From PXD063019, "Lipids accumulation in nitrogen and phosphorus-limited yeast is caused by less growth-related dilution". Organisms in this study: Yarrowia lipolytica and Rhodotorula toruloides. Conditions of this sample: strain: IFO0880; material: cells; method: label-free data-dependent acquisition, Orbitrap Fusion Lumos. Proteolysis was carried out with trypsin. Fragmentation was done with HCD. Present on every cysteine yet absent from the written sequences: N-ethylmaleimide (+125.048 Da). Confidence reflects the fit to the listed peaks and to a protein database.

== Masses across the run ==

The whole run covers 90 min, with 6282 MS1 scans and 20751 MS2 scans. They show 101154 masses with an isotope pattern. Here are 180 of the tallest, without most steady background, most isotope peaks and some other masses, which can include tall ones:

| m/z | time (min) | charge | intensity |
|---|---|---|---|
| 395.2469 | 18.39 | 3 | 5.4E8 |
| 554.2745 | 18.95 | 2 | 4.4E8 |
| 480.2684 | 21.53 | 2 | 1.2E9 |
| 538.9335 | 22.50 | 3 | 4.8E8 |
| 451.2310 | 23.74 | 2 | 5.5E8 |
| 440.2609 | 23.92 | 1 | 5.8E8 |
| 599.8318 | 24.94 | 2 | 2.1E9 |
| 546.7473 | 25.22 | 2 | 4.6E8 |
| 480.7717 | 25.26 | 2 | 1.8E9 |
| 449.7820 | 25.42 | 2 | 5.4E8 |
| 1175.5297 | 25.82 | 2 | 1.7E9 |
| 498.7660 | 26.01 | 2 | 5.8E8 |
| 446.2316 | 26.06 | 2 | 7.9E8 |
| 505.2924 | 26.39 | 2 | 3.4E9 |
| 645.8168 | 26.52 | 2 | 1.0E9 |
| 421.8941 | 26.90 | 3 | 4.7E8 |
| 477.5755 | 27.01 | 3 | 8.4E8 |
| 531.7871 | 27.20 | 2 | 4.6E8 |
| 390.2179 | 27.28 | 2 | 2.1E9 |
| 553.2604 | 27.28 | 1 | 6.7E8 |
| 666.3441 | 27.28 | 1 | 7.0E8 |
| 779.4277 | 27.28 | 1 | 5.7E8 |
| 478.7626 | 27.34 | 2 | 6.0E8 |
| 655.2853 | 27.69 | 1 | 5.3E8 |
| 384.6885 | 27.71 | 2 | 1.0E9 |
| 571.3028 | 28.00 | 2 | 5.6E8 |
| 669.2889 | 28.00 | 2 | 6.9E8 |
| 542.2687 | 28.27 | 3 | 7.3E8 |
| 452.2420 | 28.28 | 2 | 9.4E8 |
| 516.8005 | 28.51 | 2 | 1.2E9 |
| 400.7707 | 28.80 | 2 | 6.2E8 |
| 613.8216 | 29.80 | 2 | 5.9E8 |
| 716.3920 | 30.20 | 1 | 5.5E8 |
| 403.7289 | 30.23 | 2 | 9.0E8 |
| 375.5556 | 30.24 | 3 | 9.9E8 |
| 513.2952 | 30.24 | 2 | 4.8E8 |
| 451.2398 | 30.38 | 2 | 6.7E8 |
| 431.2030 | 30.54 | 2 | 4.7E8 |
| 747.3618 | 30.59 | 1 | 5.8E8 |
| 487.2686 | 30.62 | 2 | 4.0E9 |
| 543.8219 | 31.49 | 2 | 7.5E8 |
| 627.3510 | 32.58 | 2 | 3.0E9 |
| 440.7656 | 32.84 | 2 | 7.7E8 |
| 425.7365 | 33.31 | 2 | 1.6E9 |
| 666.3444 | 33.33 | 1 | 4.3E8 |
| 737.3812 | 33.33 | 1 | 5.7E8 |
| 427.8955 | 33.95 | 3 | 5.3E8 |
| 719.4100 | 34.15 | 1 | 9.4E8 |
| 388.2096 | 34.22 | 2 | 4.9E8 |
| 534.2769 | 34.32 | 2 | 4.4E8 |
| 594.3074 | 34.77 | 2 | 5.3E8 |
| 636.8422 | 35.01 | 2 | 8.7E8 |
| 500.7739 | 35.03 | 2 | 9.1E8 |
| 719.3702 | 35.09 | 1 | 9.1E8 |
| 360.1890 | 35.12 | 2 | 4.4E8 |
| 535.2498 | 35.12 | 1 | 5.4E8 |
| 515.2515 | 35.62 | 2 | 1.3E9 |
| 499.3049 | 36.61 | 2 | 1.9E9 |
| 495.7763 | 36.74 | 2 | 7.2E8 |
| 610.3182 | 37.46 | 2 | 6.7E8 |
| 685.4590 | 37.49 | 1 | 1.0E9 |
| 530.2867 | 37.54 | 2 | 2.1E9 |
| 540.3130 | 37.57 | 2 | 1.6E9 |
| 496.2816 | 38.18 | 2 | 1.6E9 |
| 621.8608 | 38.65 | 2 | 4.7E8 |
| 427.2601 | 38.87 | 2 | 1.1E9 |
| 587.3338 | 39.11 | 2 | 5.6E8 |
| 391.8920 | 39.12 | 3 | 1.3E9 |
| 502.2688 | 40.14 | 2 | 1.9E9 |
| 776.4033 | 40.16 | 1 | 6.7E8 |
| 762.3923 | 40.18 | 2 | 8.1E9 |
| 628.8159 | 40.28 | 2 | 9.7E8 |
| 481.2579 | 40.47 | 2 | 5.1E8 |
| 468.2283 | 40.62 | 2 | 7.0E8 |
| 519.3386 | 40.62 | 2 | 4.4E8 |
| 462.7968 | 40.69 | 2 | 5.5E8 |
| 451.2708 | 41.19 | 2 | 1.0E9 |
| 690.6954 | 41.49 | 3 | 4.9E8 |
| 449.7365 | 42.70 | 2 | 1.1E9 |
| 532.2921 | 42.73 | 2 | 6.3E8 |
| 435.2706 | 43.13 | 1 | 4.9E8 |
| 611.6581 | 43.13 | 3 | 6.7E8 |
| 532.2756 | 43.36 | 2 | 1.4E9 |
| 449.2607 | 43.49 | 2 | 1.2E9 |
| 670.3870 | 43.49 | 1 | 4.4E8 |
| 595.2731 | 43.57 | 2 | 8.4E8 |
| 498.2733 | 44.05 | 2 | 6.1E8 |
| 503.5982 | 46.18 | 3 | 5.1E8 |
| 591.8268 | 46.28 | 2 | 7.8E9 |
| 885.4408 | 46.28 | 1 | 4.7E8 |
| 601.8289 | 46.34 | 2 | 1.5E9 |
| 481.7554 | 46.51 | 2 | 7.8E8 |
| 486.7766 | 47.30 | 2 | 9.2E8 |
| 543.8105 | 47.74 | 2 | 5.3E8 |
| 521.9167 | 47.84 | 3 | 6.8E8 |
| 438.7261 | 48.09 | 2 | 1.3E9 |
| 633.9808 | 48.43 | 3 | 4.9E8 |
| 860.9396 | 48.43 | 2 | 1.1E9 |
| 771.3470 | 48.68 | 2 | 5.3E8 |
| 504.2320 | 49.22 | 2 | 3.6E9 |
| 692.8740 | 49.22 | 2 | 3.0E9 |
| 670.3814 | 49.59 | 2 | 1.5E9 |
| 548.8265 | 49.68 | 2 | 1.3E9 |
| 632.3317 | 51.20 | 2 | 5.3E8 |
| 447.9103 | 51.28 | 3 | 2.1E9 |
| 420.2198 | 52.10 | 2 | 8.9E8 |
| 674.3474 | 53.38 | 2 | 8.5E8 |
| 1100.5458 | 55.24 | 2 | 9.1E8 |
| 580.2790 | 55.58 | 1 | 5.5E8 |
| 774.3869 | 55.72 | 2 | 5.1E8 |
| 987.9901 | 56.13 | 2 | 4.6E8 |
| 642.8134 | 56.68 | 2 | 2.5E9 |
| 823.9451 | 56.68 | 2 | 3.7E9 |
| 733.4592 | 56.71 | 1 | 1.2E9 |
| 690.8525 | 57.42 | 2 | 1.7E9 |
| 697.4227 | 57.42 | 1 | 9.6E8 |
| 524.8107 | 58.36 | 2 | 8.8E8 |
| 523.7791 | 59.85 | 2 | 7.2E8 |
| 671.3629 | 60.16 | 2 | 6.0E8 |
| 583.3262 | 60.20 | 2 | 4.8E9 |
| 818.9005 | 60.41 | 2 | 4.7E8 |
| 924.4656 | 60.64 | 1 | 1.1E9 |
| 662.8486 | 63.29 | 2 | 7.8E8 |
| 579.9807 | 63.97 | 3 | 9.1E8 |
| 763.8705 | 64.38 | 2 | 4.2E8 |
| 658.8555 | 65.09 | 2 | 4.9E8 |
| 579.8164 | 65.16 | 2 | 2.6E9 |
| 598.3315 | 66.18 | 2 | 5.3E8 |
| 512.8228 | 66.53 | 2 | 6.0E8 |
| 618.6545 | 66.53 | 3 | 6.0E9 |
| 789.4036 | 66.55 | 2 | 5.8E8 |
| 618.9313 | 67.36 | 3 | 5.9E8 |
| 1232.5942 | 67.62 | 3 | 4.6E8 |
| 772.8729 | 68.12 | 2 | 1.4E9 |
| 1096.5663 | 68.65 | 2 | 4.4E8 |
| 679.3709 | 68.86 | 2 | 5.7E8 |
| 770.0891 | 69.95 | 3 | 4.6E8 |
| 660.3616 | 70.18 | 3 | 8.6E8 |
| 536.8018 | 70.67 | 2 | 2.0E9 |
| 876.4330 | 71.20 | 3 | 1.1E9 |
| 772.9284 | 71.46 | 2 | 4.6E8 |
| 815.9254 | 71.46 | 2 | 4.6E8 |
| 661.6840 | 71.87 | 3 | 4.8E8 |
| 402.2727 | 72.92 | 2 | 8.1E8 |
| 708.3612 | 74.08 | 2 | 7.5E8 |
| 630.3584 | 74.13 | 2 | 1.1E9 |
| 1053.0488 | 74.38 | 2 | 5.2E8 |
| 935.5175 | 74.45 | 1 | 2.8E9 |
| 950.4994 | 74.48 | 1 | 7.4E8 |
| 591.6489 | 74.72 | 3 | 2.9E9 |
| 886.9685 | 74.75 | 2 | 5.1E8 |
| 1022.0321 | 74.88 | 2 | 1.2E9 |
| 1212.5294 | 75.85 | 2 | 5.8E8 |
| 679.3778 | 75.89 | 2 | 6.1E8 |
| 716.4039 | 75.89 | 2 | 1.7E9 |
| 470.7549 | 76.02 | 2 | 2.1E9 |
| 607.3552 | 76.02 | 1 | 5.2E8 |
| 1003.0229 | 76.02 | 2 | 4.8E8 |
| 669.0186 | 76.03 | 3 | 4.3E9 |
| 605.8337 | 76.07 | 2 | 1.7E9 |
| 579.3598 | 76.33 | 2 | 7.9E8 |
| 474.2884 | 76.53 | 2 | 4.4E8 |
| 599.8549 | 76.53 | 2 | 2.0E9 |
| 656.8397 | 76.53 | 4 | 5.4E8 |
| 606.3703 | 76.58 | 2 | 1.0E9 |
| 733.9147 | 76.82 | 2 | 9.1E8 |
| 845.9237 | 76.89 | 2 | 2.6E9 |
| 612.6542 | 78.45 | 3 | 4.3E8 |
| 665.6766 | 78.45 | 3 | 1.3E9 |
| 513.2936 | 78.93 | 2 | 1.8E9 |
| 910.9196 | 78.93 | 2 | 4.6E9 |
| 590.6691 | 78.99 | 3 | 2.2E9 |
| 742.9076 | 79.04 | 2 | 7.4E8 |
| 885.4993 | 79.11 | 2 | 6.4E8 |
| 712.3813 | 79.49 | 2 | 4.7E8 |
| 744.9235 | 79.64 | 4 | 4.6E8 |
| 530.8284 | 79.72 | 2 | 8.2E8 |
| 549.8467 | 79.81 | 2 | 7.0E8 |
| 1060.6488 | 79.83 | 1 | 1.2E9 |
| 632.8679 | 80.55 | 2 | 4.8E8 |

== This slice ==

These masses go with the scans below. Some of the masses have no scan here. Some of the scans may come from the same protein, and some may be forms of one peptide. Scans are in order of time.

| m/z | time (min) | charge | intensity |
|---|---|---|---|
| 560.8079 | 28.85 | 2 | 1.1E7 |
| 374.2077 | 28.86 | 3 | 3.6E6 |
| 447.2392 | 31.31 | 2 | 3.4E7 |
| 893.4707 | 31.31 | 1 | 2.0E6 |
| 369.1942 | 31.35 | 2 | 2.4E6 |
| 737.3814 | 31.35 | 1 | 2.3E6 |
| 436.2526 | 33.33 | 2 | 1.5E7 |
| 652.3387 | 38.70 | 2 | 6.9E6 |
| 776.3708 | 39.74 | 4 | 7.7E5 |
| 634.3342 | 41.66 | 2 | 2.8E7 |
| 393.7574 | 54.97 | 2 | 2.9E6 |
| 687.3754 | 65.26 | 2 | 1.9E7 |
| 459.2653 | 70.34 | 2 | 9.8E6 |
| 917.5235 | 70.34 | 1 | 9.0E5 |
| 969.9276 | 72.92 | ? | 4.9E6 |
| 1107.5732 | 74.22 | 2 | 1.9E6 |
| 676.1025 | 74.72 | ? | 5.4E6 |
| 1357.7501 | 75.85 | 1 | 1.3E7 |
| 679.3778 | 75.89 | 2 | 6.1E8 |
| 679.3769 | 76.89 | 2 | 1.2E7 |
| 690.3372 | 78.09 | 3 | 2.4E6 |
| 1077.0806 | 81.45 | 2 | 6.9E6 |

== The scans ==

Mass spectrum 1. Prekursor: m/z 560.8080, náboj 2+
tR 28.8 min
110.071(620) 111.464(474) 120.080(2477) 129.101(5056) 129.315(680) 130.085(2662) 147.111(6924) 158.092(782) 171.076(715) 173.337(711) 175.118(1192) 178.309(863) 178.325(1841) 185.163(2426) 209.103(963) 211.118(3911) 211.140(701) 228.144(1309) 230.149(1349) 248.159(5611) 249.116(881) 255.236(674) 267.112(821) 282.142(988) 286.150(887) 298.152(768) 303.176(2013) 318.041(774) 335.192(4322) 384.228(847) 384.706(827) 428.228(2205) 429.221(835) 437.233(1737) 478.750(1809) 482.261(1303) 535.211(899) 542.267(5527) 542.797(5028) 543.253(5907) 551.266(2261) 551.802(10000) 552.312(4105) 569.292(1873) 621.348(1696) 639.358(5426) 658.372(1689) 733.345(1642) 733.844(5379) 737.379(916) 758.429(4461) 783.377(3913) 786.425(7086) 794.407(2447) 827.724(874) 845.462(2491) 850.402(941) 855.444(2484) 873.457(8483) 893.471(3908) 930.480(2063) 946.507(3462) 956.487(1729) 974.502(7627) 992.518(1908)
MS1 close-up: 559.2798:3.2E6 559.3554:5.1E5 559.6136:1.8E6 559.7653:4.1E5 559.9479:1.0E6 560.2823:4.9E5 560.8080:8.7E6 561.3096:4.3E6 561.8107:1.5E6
Interpretation: ARVGPASFSTK
Certainty: almost certain
Source protein: Brix domain-domain containing protein (AAT19DRAFT_13673, A0A2T0AC85)
Identified fragments: [(120.080, "immonium F"), (129.101, "y1-H2O"), (130.085, "y1-NH3"), (147.111, "y1"), (211.118, "b2-NH3"), (228.144, "b2"), (230.149, "y2-H2O"), (248.159, "y2"), (335.192, "y3"), (384.706, "b8-H2O^2"), (428.228, "b9-H2O^2"), (437.233, "b9^2"), (478.750, "b10-H2O^2"), (482.261, "y4"), (551.802, "precursor-H2O^2"), (569.292, "y5"), (621.348, "b7-H2O"), (639.358, "b7"), (737.379, "y7"), (758.429, "a8"), (786.425, "b8"), (794.407, "y8"), (845.462, "a9"), (855.444, "b9-H2O"), (873.457, "b9"), (893.471, "y9"), (946.507, "a10"), (956.487, "b10-H2O"), (974.502, "b10")]

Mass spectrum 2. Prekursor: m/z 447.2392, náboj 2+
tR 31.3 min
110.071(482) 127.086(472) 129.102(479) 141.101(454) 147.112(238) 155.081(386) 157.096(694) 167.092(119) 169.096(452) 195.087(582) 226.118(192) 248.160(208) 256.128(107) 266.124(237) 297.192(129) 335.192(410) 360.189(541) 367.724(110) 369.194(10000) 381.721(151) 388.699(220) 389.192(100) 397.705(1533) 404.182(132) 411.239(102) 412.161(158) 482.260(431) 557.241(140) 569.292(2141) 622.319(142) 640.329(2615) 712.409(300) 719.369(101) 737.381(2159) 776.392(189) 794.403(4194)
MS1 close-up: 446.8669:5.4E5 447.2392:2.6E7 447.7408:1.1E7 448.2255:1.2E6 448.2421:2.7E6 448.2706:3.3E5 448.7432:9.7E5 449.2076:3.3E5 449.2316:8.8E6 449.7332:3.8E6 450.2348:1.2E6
Relative to scan 1, the neutral mass is about 227.14 Da lighter. Recurring here: scan 1's y1, y2, y3, y4, y5, y7 and y8.
Interpretation: VGPASFSTK
Certainty: almost certain
Source protein: Brix domain-domain containing protein (AAT19DRAFT_13673, A0A2T0AC85)
Identified fragments: [(127.086, "internal-GP-CO"), (129.102, "a2"), (141.101, "internal-PA-CO"), (147.112, "y1"), (155.081, "internal-GP"), (157.096, "b2"), (169.096, "internal-PA"), (226.118, "internal-GPA"), (248.160, "y2"), (256.128, "internal-PAS"), (335.192, "y3"), (360.189, "y7-H2O^2"), (369.194, "y7^2"), (388.699, "y8-H2O^2"), (389.192, "y8-NH3^2"), (397.705, "y8^2"), (482.260, "y4"), (569.292, "y5"), (622.319, "y6-H2O"), (640.329, "y6"), (719.369, "y7-H2O"), (737.381, "y7"), (776.392, "y8-H2O"), (794.403, "y8")]

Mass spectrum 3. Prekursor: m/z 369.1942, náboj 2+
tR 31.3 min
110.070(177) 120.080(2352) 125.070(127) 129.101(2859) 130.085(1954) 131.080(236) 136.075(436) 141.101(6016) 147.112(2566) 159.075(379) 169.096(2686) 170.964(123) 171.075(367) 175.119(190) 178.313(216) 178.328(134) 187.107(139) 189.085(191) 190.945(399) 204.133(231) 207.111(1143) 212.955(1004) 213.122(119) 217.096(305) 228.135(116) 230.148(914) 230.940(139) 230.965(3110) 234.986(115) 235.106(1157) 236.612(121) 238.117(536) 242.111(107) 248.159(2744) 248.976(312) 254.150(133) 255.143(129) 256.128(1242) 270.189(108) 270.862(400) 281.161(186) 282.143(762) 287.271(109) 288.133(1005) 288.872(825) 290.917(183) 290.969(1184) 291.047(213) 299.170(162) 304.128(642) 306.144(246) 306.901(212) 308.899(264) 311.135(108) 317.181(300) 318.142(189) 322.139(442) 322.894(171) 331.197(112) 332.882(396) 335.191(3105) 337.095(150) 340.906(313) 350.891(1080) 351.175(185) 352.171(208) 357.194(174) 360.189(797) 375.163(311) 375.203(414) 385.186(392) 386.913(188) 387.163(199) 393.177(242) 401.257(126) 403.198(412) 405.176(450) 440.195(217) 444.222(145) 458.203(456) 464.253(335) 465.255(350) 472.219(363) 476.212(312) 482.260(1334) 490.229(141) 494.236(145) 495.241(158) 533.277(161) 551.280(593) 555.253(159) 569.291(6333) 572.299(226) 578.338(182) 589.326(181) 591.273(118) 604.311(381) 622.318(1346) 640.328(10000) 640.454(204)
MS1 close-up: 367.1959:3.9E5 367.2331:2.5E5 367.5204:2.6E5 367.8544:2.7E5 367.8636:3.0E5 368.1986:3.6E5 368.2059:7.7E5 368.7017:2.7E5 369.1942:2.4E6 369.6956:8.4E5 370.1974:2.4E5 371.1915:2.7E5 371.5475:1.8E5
Against scan 2, this peptide measures about 156.09 Da lighter. The peaks in common include scan 2's y1, y2, y3, y4, y5 and y6.
Interpretation: PASFSTK
Certainty: almost certain
Source protein: Brix domain-domain containing protein (AAT19DRAFT_13673, A0A2T0AC85)
Identified fragments: [(120.080, "immonium F"), (129.101, "y1-H2O"), (130.085, "y1-NH3"), (131.080, "internal-AS-CO"), (141.101, "a2"), (147.112, "y1"), (159.075, "internal-AS"), (169.096, "b2"), (171.075, "internal-ST-H2O"), (189.085, "internal-ST"), (207.111, "internal-SF-CO"), (217.096, "internal-SF-H2O"), (228.135, "a3"), (230.148, "y2-H2O"), (235.106, "internal-SF"), (238.117, "b3-H2O"), (248.159, "y2"), (256.128, "b3"), (288.133, "internal-ASF-H2O"), (304.128, "internal-SFS-H2O"), (306.144, "internal-ASF"), (317.181, "y3-H2O"), (322.139, "internal-SFS"), (335.191, "y3"), (360.189, "precursor-H2O^2"), (375.203, "a4"), (385.186, "b4-H2O"), (393.177, "internal-ASFS"), (403.198, "b4"), (464.253, "y4-H2O"), (472.219, "b5-H2O"), (482.260, "y4"), (490.229, "b5"), (551.280, "y5-H2O"), (569.291, "y5"), (591.273, "b6"), (622.318, "y6-H2O"), (640.328, "y6")]

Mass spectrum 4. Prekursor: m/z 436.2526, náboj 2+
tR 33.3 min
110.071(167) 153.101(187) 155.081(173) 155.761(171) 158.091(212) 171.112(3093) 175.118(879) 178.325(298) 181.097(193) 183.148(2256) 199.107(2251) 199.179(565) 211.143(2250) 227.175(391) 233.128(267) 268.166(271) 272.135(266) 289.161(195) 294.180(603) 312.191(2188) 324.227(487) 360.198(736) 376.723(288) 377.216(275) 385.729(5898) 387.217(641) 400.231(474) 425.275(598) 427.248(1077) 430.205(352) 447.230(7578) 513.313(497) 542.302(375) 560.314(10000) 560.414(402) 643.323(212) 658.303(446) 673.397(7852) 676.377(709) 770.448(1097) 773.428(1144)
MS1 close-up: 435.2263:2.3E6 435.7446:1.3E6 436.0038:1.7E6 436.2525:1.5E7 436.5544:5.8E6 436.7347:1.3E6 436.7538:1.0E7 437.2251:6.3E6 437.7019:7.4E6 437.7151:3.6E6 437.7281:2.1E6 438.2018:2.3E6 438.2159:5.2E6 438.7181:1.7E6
Interpretation: TPLLSANR
Certainty: almost certain
Source protein: FGENESH: predicted gene_9.364 protein (FGENESH: predicted gene_9.364, A0A0K3CKD7)
Identified fragments: [(158.091, "y1-NH3"), (171.112, "a2"), (175.118, "y1"), (181.097, "b2-H2O"), (183.148, "internal-PL-CO"), (199.107, "b2"), (199.179, "internal-LL-CO"), (211.143, "internal-PL"), (227.175, "internal-LL"), (272.135, "y2-NH3"), (289.161, "y2"), (294.180, "b3-H2O"), (312.191, "b3"), (324.227, "internal-PLL"), (360.198, "y3"), (376.723, "y7-H2O^2"), (377.216, "y7-NH3^2"), (385.729, "y7^2"), (425.275, "b4"), (427.248, "precursor-H2O^2"), (430.205, "y4-NH3"), (447.230, "y4"), (542.302, "y5-H2O"), (560.314, "y5"), (673.397, "y6"), (770.448, "y7")]

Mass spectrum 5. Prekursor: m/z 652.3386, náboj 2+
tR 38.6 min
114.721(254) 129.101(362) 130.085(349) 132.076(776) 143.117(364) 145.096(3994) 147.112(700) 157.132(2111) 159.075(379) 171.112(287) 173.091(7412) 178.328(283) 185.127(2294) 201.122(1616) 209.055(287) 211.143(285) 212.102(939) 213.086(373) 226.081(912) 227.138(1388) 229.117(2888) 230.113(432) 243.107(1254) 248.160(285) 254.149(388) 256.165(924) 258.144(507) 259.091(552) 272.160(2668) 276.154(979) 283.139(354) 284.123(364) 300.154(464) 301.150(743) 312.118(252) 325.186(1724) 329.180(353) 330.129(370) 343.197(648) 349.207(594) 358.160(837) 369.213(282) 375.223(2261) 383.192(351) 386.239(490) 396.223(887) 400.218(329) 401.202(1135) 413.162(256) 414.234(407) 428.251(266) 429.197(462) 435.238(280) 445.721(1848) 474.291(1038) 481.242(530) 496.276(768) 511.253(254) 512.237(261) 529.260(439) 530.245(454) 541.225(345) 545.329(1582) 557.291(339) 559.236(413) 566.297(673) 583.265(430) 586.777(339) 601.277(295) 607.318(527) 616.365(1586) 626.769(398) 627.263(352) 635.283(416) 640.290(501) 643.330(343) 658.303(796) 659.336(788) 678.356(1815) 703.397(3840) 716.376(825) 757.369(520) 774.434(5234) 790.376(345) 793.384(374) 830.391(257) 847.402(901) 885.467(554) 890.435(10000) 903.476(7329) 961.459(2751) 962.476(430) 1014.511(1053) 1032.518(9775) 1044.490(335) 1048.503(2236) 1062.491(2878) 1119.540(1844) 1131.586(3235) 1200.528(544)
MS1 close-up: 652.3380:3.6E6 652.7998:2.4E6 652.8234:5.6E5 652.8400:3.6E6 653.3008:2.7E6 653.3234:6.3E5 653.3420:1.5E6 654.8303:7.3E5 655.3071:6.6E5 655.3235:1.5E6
Interpretation: TAVEEASAAVVEK
Certainty: almost certain
Source protein: RNA binding protein (AAT19DRAFT_12557, A0A2T0AGK1)
Identified fragments: [(129.101, "y1-H2O"), (130.085, "y1-NH3"), (143.117, "internal-AV-CO"), (145.096, "a2"), (147.112, "y1"), (159.075, "internal-AS"), (171.112, "internal-AV"), (173.091, "b2"), (201.122, "internal-VE-CO"), (212.102, "internal-ASA-H2O"), (229.117, "internal-VE"), (230.113, "internal-ASA"), (254.149, "b3-H2O"), (258.144, "y2-H2O"), (259.091, "internal-EE"), (272.160, "b3"), (276.154, "y2"), (300.154, "internal-AVE"), (301.150, "internal-ASAA"), (312.118, "internal-EEA-H2O"), (329.180, "internal-SAAV"), (330.129, "internal-EEA"), (343.197, "y7-H2O^2"), (358.160, "internal-VEE"), (375.223, "y3"), (383.192, "b4-H2O"), (401.202, "b4"), (429.197, "internal-AVEE"), (474.291, "y4"), (512.237, "b5-H2O"), (530.245, "b5"), (545.329, "y5"), (557.291, "y11-H2O^2"), (566.297, "y11^2"), (583.265, "b6-H2O"), (601.277, "b6"), (616.365, "y6"), (643.330, "precursor-H2O^2"), (703.397, "y7"), (774.434, "y8"), (830.391, "b9"), (885.467, "y9-H2O"), (903.476, "y9"), (1014.511, "y10-H2O"), (1032.518, "y10"), (1131.586, "y11")]

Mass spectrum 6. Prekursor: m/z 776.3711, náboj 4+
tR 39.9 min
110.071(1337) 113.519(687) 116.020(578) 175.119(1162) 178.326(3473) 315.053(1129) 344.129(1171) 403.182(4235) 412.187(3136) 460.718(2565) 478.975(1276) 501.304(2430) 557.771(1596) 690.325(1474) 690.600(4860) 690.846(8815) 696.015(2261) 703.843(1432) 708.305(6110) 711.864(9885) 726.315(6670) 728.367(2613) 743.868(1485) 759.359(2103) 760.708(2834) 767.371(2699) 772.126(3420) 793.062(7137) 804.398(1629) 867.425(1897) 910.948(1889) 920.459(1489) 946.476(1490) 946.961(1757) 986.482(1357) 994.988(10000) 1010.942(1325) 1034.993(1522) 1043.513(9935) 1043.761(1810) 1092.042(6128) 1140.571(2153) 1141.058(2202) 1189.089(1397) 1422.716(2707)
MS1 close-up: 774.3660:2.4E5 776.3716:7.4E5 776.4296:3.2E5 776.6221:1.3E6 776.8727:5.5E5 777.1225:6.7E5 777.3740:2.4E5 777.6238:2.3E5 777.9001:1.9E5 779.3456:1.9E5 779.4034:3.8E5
Interpretation: MPDPPTSPPPPPASSSHPPISSHNNSTVNR
Certainty: highly likely
Source protein: FGENESH: predicted gene_9.364 protein (FGENESH: predicted gene_9.364, A0A0K3CKD7)
Identified fragments: [(110.071, "immonium H"), (175.119, "y1"), (344.129, "b3"), (690.600, "y27^4"), (690.846, "y27^4 M+1"), (696.015, "y20^3"), (708.305, "b7-H2O"), (711.864, "y13^2"), (726.315, "b7"), (728.367, "y21^3"), (760.708, "y22^3"), (772.126, "precursor-NH3^4"), (793.062, "y23^3"), (804.398, "y7"), (867.425, "y16^2"), (910.948, "y17^2"), (920.459, "y27^3"), (946.476, "y18^2"), (986.482, "y19-NH3^2"), (994.988, "y19^2"), (1034.993, "y20-NH3^2"), (1043.513, "y20^2"), (1092.042, "y21^2"), (1140.571, "y22^2"), (1141.058, "b23-H2O^2"), (1189.089, "y23^2"), (1422.716, "y13")]

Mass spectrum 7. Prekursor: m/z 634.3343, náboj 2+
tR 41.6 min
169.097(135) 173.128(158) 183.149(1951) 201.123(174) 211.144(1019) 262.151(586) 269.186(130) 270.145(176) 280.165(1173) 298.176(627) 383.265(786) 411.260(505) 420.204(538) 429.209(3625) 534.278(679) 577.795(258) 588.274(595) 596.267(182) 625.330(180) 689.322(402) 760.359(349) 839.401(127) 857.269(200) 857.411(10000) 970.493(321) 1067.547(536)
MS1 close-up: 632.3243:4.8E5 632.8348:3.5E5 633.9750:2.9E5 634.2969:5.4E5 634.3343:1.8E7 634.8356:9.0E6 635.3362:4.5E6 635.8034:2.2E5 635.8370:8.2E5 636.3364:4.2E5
Interpretation: LSPIPATPNDSR
Certainty: almost certain
Source protein: FGENESH: predicted gene_9.364 protein (FGENESH: predicted gene_9.364, A0A0K3CKD7)
Identified fragments: [(169.097, "internal-PA"), (173.128, "a2"), (183.149, "internal-PI-CO"), (201.123, "b2"), (211.144, "internal-PI"), (262.151, "y2"), (270.145, "internal-PAT"), (280.165, "b3-H2O"), (298.176, "b3"), (383.265, "a4"), (411.260, "b4"), (420.204, "y8-H2O^2"), (429.209, "y8^2"), (534.278, "y10^2"), (577.795, "y11^2"), (588.274, "y5"), (596.267, "internal-PATPND"), (625.330, "precursor-H2O^2"), (689.322, "y6"), (760.359, "y7"), (839.401, "y8-H2O"), (857.411, "y8"), (970.493, "y9"), (1067.547, "y10")]

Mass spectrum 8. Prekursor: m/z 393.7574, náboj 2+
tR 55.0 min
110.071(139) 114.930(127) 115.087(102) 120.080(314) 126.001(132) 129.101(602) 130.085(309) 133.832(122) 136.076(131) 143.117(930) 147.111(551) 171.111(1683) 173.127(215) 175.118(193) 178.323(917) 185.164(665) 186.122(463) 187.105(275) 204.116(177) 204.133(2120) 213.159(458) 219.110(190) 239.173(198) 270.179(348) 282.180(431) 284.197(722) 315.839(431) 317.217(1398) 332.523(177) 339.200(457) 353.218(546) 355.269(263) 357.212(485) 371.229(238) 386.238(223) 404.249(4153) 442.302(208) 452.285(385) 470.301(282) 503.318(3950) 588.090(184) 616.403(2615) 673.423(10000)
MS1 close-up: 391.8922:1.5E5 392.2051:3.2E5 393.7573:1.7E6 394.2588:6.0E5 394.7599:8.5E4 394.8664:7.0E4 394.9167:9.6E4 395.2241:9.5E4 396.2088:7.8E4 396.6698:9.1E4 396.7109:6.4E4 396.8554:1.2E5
Interpretation: LGLVSLGK
Certainty: almost certain
Source protein: RNA binding protein (AAT19DRAFT_12557, A0A2T0AGK1)
Identified fragments: [(129.101, "y1-H2O"), (130.085, "y1-NH3"), (143.117, "a2"), (147.111, "y1"), (171.111, "b2"), (185.164, "internal-LV-CO"), (186.122, "y2-H2O"), (187.105, "y2-NH3"), (204.133, "y2"), (213.159, "internal-LV"), (270.179, "internal-GLV"), (284.197, "b3"), (317.217, "y3"), (357.212, "internal-GLVS"), (386.238, "y4-H2O"), (404.249, "y4"), (442.302, "a5"), (452.285, "b5-H2O"), (470.301, "b5"), (503.318, "y5"), (616.403, "y6"), (673.423, "y7")]

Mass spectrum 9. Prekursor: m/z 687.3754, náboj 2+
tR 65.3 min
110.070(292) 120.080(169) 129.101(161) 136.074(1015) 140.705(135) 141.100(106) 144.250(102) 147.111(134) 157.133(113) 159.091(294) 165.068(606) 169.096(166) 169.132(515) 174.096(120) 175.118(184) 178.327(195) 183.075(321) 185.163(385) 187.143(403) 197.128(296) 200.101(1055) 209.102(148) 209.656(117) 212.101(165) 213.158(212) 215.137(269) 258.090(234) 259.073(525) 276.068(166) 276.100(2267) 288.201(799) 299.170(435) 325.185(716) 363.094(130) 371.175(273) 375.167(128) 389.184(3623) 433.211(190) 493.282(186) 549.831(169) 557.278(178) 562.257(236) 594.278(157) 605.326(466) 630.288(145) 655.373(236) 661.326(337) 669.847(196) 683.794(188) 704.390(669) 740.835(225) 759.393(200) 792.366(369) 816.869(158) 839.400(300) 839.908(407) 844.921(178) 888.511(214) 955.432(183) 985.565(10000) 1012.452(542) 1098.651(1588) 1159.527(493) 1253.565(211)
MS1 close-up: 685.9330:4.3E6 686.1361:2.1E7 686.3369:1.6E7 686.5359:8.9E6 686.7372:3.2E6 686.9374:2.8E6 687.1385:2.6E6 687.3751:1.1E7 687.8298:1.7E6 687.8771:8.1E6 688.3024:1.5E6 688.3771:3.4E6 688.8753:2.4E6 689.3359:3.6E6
Interpretation: M(+15.99)QLPAIVTTDLR
Certainty: almost certain
Source protein: Probable electron transfer flavoprotein subunit beta (RHTO0S_09e04148g, A0A061BBX0)
Identified fragments: [(141.100, "internal-PA-CO"), (169.096, "internal-PA"), (175.118, "y1"), (185.163, "internal-IV-CO"), (212.101, "b2-CH4SO"), (213.158, "internal-IV"), (258.090, "b2-H2O"), (259.073, "b2-NH3"), (276.100, "b2"), (288.201, "y2"), (325.185, "b3-CH4SO"), (371.175, "b3-H2O"), (389.184, "b3"), (493.282, "y9^2"), (549.831, "y10^2"), (557.278, "b5"), (605.326, "y5"), (655.373, "precursor-CH4SO^2"), (704.390, "y6"), (888.511, "y8"), (985.565, "y9"), (1098.651, "y10")]

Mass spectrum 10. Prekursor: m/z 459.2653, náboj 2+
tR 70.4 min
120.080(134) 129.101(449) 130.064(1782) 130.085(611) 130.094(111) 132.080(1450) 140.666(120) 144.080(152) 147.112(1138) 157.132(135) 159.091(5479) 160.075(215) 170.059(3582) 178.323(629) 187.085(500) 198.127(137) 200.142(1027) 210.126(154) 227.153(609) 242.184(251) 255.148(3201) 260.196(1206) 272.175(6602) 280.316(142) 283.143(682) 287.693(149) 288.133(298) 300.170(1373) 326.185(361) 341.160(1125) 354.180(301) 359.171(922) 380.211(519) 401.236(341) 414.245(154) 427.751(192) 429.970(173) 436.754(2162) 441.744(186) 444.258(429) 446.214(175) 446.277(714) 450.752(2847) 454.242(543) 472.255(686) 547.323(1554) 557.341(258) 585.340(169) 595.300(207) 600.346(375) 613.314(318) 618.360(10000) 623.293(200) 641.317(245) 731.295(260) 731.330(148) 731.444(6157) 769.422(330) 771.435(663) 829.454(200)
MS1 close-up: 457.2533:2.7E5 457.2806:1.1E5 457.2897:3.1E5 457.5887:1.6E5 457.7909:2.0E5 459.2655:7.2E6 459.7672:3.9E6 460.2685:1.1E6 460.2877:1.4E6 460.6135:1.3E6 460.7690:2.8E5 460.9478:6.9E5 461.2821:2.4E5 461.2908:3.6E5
Interpretation: WLATWLK
Certainty: almost certain
Source protein: RNA binding protein (AAT19DRAFT_12557, A0A2T0AGK1)
Identified fragments: [(129.101, "y1-H2O"), (130.085, "y1-NH3"), (147.112, "y1"), (159.091, "immonium W"), (242.184, "y2-H2O"), (260.196, "y2"), (272.175, "a2"), (288.133, "internal-TW"), (300.170, "b2"), (341.160, "internal-ATW-H2O"), (359.171, "internal-ATW"), (444.258, "a4"), (446.277, "y3"), (450.752, "precursor-NH3^2"), (454.242, "b4-H2O"), (472.255, "b4"), (547.323, "y4"), (600.346, "y5-H2O"), (618.360, "y5"), (731.444, "y6")]

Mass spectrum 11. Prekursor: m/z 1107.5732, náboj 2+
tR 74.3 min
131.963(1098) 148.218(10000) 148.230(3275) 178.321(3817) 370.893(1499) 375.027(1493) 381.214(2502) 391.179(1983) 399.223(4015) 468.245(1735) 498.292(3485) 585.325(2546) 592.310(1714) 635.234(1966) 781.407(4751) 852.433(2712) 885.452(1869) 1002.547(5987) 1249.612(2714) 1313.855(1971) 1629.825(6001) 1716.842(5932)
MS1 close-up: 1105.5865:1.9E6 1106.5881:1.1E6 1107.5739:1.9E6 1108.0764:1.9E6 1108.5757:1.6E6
Interpretation: SPTLVSPSPVPSFHPPPVPSTS
Certainty: highly likely
Source protein: BY PROTMAP: gi|342321288|gb|EGU13222.1| zinc metalloprotease [Rhodotorula glutinis ATCC 204091] (FGENESH: predicted gene_9.365, A0A0K3CJR0)
Identified fragments: [(381.214, "b4-H2O"), (391.179, "y4"), (399.223, "b4"), (498.292, "b5"), (585.325, "b6"), (781.407, "y8"), (1249.612, "y12"), (1629.825, "y16"), (1716.842, "y17")]

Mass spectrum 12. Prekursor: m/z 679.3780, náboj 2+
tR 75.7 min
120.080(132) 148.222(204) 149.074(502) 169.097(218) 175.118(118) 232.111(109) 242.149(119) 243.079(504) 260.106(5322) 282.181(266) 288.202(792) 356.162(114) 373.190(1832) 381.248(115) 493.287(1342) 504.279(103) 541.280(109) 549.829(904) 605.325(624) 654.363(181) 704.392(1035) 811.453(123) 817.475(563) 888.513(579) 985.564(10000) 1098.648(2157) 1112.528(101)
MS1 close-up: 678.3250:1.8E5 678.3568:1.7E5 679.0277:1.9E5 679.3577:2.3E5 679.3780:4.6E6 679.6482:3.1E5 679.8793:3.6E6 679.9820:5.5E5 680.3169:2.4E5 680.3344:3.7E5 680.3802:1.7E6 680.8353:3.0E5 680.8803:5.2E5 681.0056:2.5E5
Relative to scan 9, the neutral mass is about 15.99 Da lighter. Recurring here: scan 9's y2, y5, y6, y8, y9, y9^2, y10 and y10^2. Shifted by that mass: that scan's b2 to 260.106, b3 to 373.190, b5 to 541.280.
Interpretation: MQLPAIVTTDLR
Certainty: almost certain
Source protein: Probable electron transfer flavoprotein subunit beta (RHTO0S_09e04148g, A0A061BBX0)
Identified fragments: [(169.097, "internal-PA"), (175.118, "y1"), (232.111, "a2"), (242.149, "internal-QL"), (243.079, "b2-NH3"), (260.106, "b2"), (282.181, "internal-LPA"), (288.202, "y2"), (356.162, "b3-NH3"), (373.190, "b3"), (381.248, "internal-PAIV"), (493.287, "y9^2"), (504.279, "y4"), (541.280, "b5"), (549.829, "y10^2"), (605.325, "y5"), (654.363, "b6"), (704.392, "y6"), (817.475, "y7"), (888.513, "y8"), (985.564, "y9"), (1098.648, "y10")]

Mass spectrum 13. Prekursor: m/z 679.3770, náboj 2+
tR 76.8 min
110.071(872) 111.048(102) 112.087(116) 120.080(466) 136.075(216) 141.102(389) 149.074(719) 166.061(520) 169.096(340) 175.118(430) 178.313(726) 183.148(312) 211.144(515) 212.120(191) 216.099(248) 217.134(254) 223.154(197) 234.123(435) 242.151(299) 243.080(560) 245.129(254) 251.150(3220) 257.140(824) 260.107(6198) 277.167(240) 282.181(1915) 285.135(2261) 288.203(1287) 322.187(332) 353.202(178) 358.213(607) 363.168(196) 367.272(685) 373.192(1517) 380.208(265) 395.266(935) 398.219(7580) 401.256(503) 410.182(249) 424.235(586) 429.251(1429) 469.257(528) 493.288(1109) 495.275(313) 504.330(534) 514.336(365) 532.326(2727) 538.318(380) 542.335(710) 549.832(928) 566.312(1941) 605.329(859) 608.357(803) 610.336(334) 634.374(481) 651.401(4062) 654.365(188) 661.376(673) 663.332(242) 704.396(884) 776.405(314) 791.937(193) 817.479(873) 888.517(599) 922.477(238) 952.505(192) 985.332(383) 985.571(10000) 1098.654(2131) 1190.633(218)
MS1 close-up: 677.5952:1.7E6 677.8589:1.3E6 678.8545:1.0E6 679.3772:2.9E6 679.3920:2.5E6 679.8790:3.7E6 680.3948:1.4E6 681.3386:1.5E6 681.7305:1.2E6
The same precursor as scan 12. The peaks in common include scan 12's y5, y6, y7, y8, y9, y9^2, y10 and y10^2.
Interpretation: MQLPAIVTTDLR
Certainty: almost certain
Source protein: Probable electron transfer flavoprotein subunit beta (RHTO0S_09e04148g, A0A061BBX0)
Identified fragments: [(112.087, "immonium R-NH3"), (175.118, "y1"), (243.080, "b2-NH3"), (260.107, "b2"), (282.181, "internal-LPA"), (288.203, "y2"), (373.192, "b3"), (395.266, "internal-LPAI"), (493.288, "y9^2"), (549.832, "y10^2"), (605.329, "y5"), (654.365, "b6"), (704.396, "y6"), (817.479, "y7"), (888.517, "y8"), (985.571, "y9"), (1098.654, "y10")]

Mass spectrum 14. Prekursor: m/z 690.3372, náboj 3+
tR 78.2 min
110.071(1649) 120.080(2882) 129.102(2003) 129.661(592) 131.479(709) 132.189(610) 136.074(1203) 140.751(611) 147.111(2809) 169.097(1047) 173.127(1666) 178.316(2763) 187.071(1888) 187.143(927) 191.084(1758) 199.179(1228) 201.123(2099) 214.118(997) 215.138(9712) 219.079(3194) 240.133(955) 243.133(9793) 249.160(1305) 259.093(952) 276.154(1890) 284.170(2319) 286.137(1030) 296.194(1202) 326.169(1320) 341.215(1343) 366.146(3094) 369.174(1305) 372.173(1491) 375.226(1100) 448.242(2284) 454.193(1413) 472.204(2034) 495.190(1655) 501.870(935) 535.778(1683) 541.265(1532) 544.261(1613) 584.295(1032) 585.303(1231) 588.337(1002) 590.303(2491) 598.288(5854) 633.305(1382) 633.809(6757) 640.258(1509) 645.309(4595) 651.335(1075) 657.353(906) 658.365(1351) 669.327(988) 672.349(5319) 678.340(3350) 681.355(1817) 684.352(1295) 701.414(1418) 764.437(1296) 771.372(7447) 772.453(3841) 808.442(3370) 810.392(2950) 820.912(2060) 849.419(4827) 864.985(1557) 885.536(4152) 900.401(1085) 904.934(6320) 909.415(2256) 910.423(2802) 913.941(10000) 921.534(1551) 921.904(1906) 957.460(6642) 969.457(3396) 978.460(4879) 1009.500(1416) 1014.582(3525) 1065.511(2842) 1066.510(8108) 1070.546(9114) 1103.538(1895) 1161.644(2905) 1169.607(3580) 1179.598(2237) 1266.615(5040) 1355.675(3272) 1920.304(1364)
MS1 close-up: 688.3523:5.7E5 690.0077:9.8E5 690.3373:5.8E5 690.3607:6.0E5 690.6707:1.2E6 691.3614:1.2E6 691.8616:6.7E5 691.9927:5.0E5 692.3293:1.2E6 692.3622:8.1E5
Interpretation: IEEGVGEGEVLFHEM(+15.99)IHK
Certainty: almost certain
Source protein: Brix domain-domain containing protein (AAT19DRAFT_13673, A0A2T0AC85)
Identified fragments: [(110.071, "immonium H"), (120.080, "immonium F"), (129.102, "y1-H2O"), (147.111, "y1"), (187.071, "internal-EG"), (214.118, "internal-GVG"), (215.138, "a2"), (243.133, "b2"), (259.093, "internal-EE"), (284.170, "y2"), (286.137, "internal-EGV"), (372.173, "b3"), (535.778, "y8^2"), (585.303, "y9^2"), (669.327, "y11-H2O^2"), (678.340, "y11^2"), (771.372, "y13^2"), (810.392, "y6"), (820.912, "y14^2"), (849.419, "y15^2"), (900.401, "b9"), (904.934, "y16-H2O^2"), (913.941, "y16^2"), (957.460, "y7"), (969.457, "y17-H2O^2"), (978.460, "y17^2"), (1070.546, "y8"), (1169.607, "y9"), (1355.675, "y11")]

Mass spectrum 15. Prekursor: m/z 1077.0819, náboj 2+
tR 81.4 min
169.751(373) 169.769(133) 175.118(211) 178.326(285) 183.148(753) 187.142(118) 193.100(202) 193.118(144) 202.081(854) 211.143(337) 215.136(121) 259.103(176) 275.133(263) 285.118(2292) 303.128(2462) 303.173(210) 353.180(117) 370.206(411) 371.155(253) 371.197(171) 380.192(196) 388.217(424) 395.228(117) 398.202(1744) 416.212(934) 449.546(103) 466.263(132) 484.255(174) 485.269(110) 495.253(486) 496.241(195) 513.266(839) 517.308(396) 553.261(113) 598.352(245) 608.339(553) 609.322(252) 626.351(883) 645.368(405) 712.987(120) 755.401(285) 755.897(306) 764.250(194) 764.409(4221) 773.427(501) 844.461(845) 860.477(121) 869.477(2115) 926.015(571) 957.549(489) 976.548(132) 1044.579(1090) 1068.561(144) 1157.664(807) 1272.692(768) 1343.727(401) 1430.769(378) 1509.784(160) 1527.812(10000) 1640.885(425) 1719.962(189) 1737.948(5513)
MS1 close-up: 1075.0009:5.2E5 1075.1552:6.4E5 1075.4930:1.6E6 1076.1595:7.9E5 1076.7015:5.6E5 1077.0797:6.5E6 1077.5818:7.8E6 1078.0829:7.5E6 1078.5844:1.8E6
Interpretation: SNTLPIPSADLSLAQQTLQR
Certainty: almost certain
Source protein: BY PROTMAP: gi|342321288|gb|EGU13222.1| zinc metalloprotease [Rhodotorula glutinis ATCC 204091] (FGENESH: predicted gene_9.365, A0A0K3CJR0)
Identified fragments: [(175.118, "y1"), (183.148, "internal-LP-CO"), (202.081, "b2"), (211.143, "internal-LP"), (275.133, "a3"), (285.118, "b3-H2O"), (303.128, "b3"), (371.155, "internal-PSAD"), (388.217, "a4"), (395.228, "internal-PIPS"), (398.202, "b4-H2O"), (416.212, "b4"), (466.263, "internal-PIPSA"), (485.269, "a5"), (495.253, "b5-H2O"), (496.241, "b5-NH3"), (513.266, "b5"), (517.308, "y4"), (598.352, "a6"), (608.339, "b6-H2O"), (609.322, "b6-NH3"), (626.351, "b6"), (645.368, "y5"), (755.897, "y14-NH3^2"), (764.409, "y14^2"), (773.427, "y6"), (844.461, "y7"), (860.477, "y16-H2O^2"), (869.477, "y16^2"), (926.015, "y17^2"), (957.549, "y8"), (976.548, "y18^2"), (1044.579, "y9"), (1068.561, "precursor-NH3^2"), (1157.664, "y10"), (1272.692, "y11"), (1343.727, "y12"), (1430.769, "y13"), (1527.812, "y14"), (1640.885, "y15"), (1737.948, "y16")]

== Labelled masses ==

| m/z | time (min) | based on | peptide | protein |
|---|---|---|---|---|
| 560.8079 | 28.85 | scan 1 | ARVGPASFSTK | Brix domain-domain containing protein (A0A2T0AC85) |
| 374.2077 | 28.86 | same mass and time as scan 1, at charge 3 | ARVGPASFSTK | Brix domain-domain containing protein (A0A2T0AC85) |
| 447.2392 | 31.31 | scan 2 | VGPASFSTK | Brix domain-domain containing protein (A0A2T0AC85) |
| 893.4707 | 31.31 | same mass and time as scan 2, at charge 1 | VGPASFSTK | Brix domain-domain containing protein (A0A2T0AC85) |
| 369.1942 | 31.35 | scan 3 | PASFSTK | Brix domain-domain containing protein (A0A2T0AC85) |
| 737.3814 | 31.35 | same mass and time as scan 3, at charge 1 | PASFSTK | Brix domain-domain containing protein (A0A2T0AC85) |
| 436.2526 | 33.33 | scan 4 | TPLLSANR | FGENESH: predicted gene_9.364 protein (A0A0K3CKD7) |
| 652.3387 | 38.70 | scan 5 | TAVEEASAAVVEK | RNA binding protein (A0A2T0AGK1) |
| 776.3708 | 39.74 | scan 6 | MPDPPTSPPPPPASSSHPPISSHNNSTVNR | FGENESH: predicted gene_9.364 protein (A0A0K3CKD7) |
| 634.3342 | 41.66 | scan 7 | LSPIPATPNDSR | FGENESH: predicted gene_9.364 protein (A0A0K3CKD7) |
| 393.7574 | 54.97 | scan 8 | LGLVSLGK | RNA binding protein (A0A2T0AGK1) |
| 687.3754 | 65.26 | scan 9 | M(+15.99)QLPAIVTTDLR | Probable electron transfer flavoprotein subunit beta (A0A061BBX0) |
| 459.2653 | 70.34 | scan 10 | WLATWLK | RNA binding protein (A0A2T0AGK1) |
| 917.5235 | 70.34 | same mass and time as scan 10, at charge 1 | WLATWLK | RNA binding protein (A0A2T0AGK1) |
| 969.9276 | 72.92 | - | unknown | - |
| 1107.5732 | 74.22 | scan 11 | SPTLVSPSPVPSFHPPPVPSTS | BY PROTMAP: gi|342321288|gb|EGU13222.1| zinc metalloprotease [Rhodotorula glutinis ATCC 204091] (A0A0K3CJR0) |
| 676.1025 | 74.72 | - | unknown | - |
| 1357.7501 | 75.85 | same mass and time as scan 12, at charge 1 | MQLPAIVTTDLR | Probable electron transfer flavoprotein subunit beta (A0A061BBX0) |
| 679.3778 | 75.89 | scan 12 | MQLPAIVTTDLR | Probable electron transfer flavoprotein subunit beta (A0A061BBX0) |
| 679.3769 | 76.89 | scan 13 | MQLPAIVTTDLR | Probable electron transfer flavoprotein subunit beta (A0A061BBX0) |
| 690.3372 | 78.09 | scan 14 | IEEGVGEGEVLFHEM(+15.99)IHK | Brix domain-domain containing protein (A0A2T0AC85) |
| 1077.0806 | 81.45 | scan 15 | SNTLPIPSADLSLAQQTLQR | BY PROTMAP: gi|342321288|gb|EGU13222.1| zinc metalloprotease [Rhodotorula glutinis ATCC 204091] (A0A0K3CJR0) |

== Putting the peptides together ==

- Scans 1, 2, 3 and 14: 4 peptides of Brix domain-domain containing protein (AAT19DRAFT_13673, A0A2T0AC85). These scans cover residues 393-410 and 566-576 of its 667 residues.
- Scans 4, 6 and 7: 3 peptides of FGENESH: predicted gene_9.364 protein (FGENESH: predicted gene_9.364, A0A0K3CKD7). These scans cover residues 1-30, 182-193 and 314-321 of its 1174 residues.
- Scans 5, 8 and 10: 3 peptides of RNA binding protein (AAT19DRAFT_12557, A0A2T0AGK1). These scans cover residues 305-312, 881-887 and 994-1006 of its 1041 residues.
- Scans 11 and 15: 2 peptides of BY PROTMAP: gi|342321288|gb|EGU13222.1| zinc metalloprotease [Rhodotorula glutinis ATCC 204091] (FGENESH: predicted gene_9.365, A0A0K3CJR0). These scans cover residues 1530-1551 and 1920-1939 of its 1982 residues.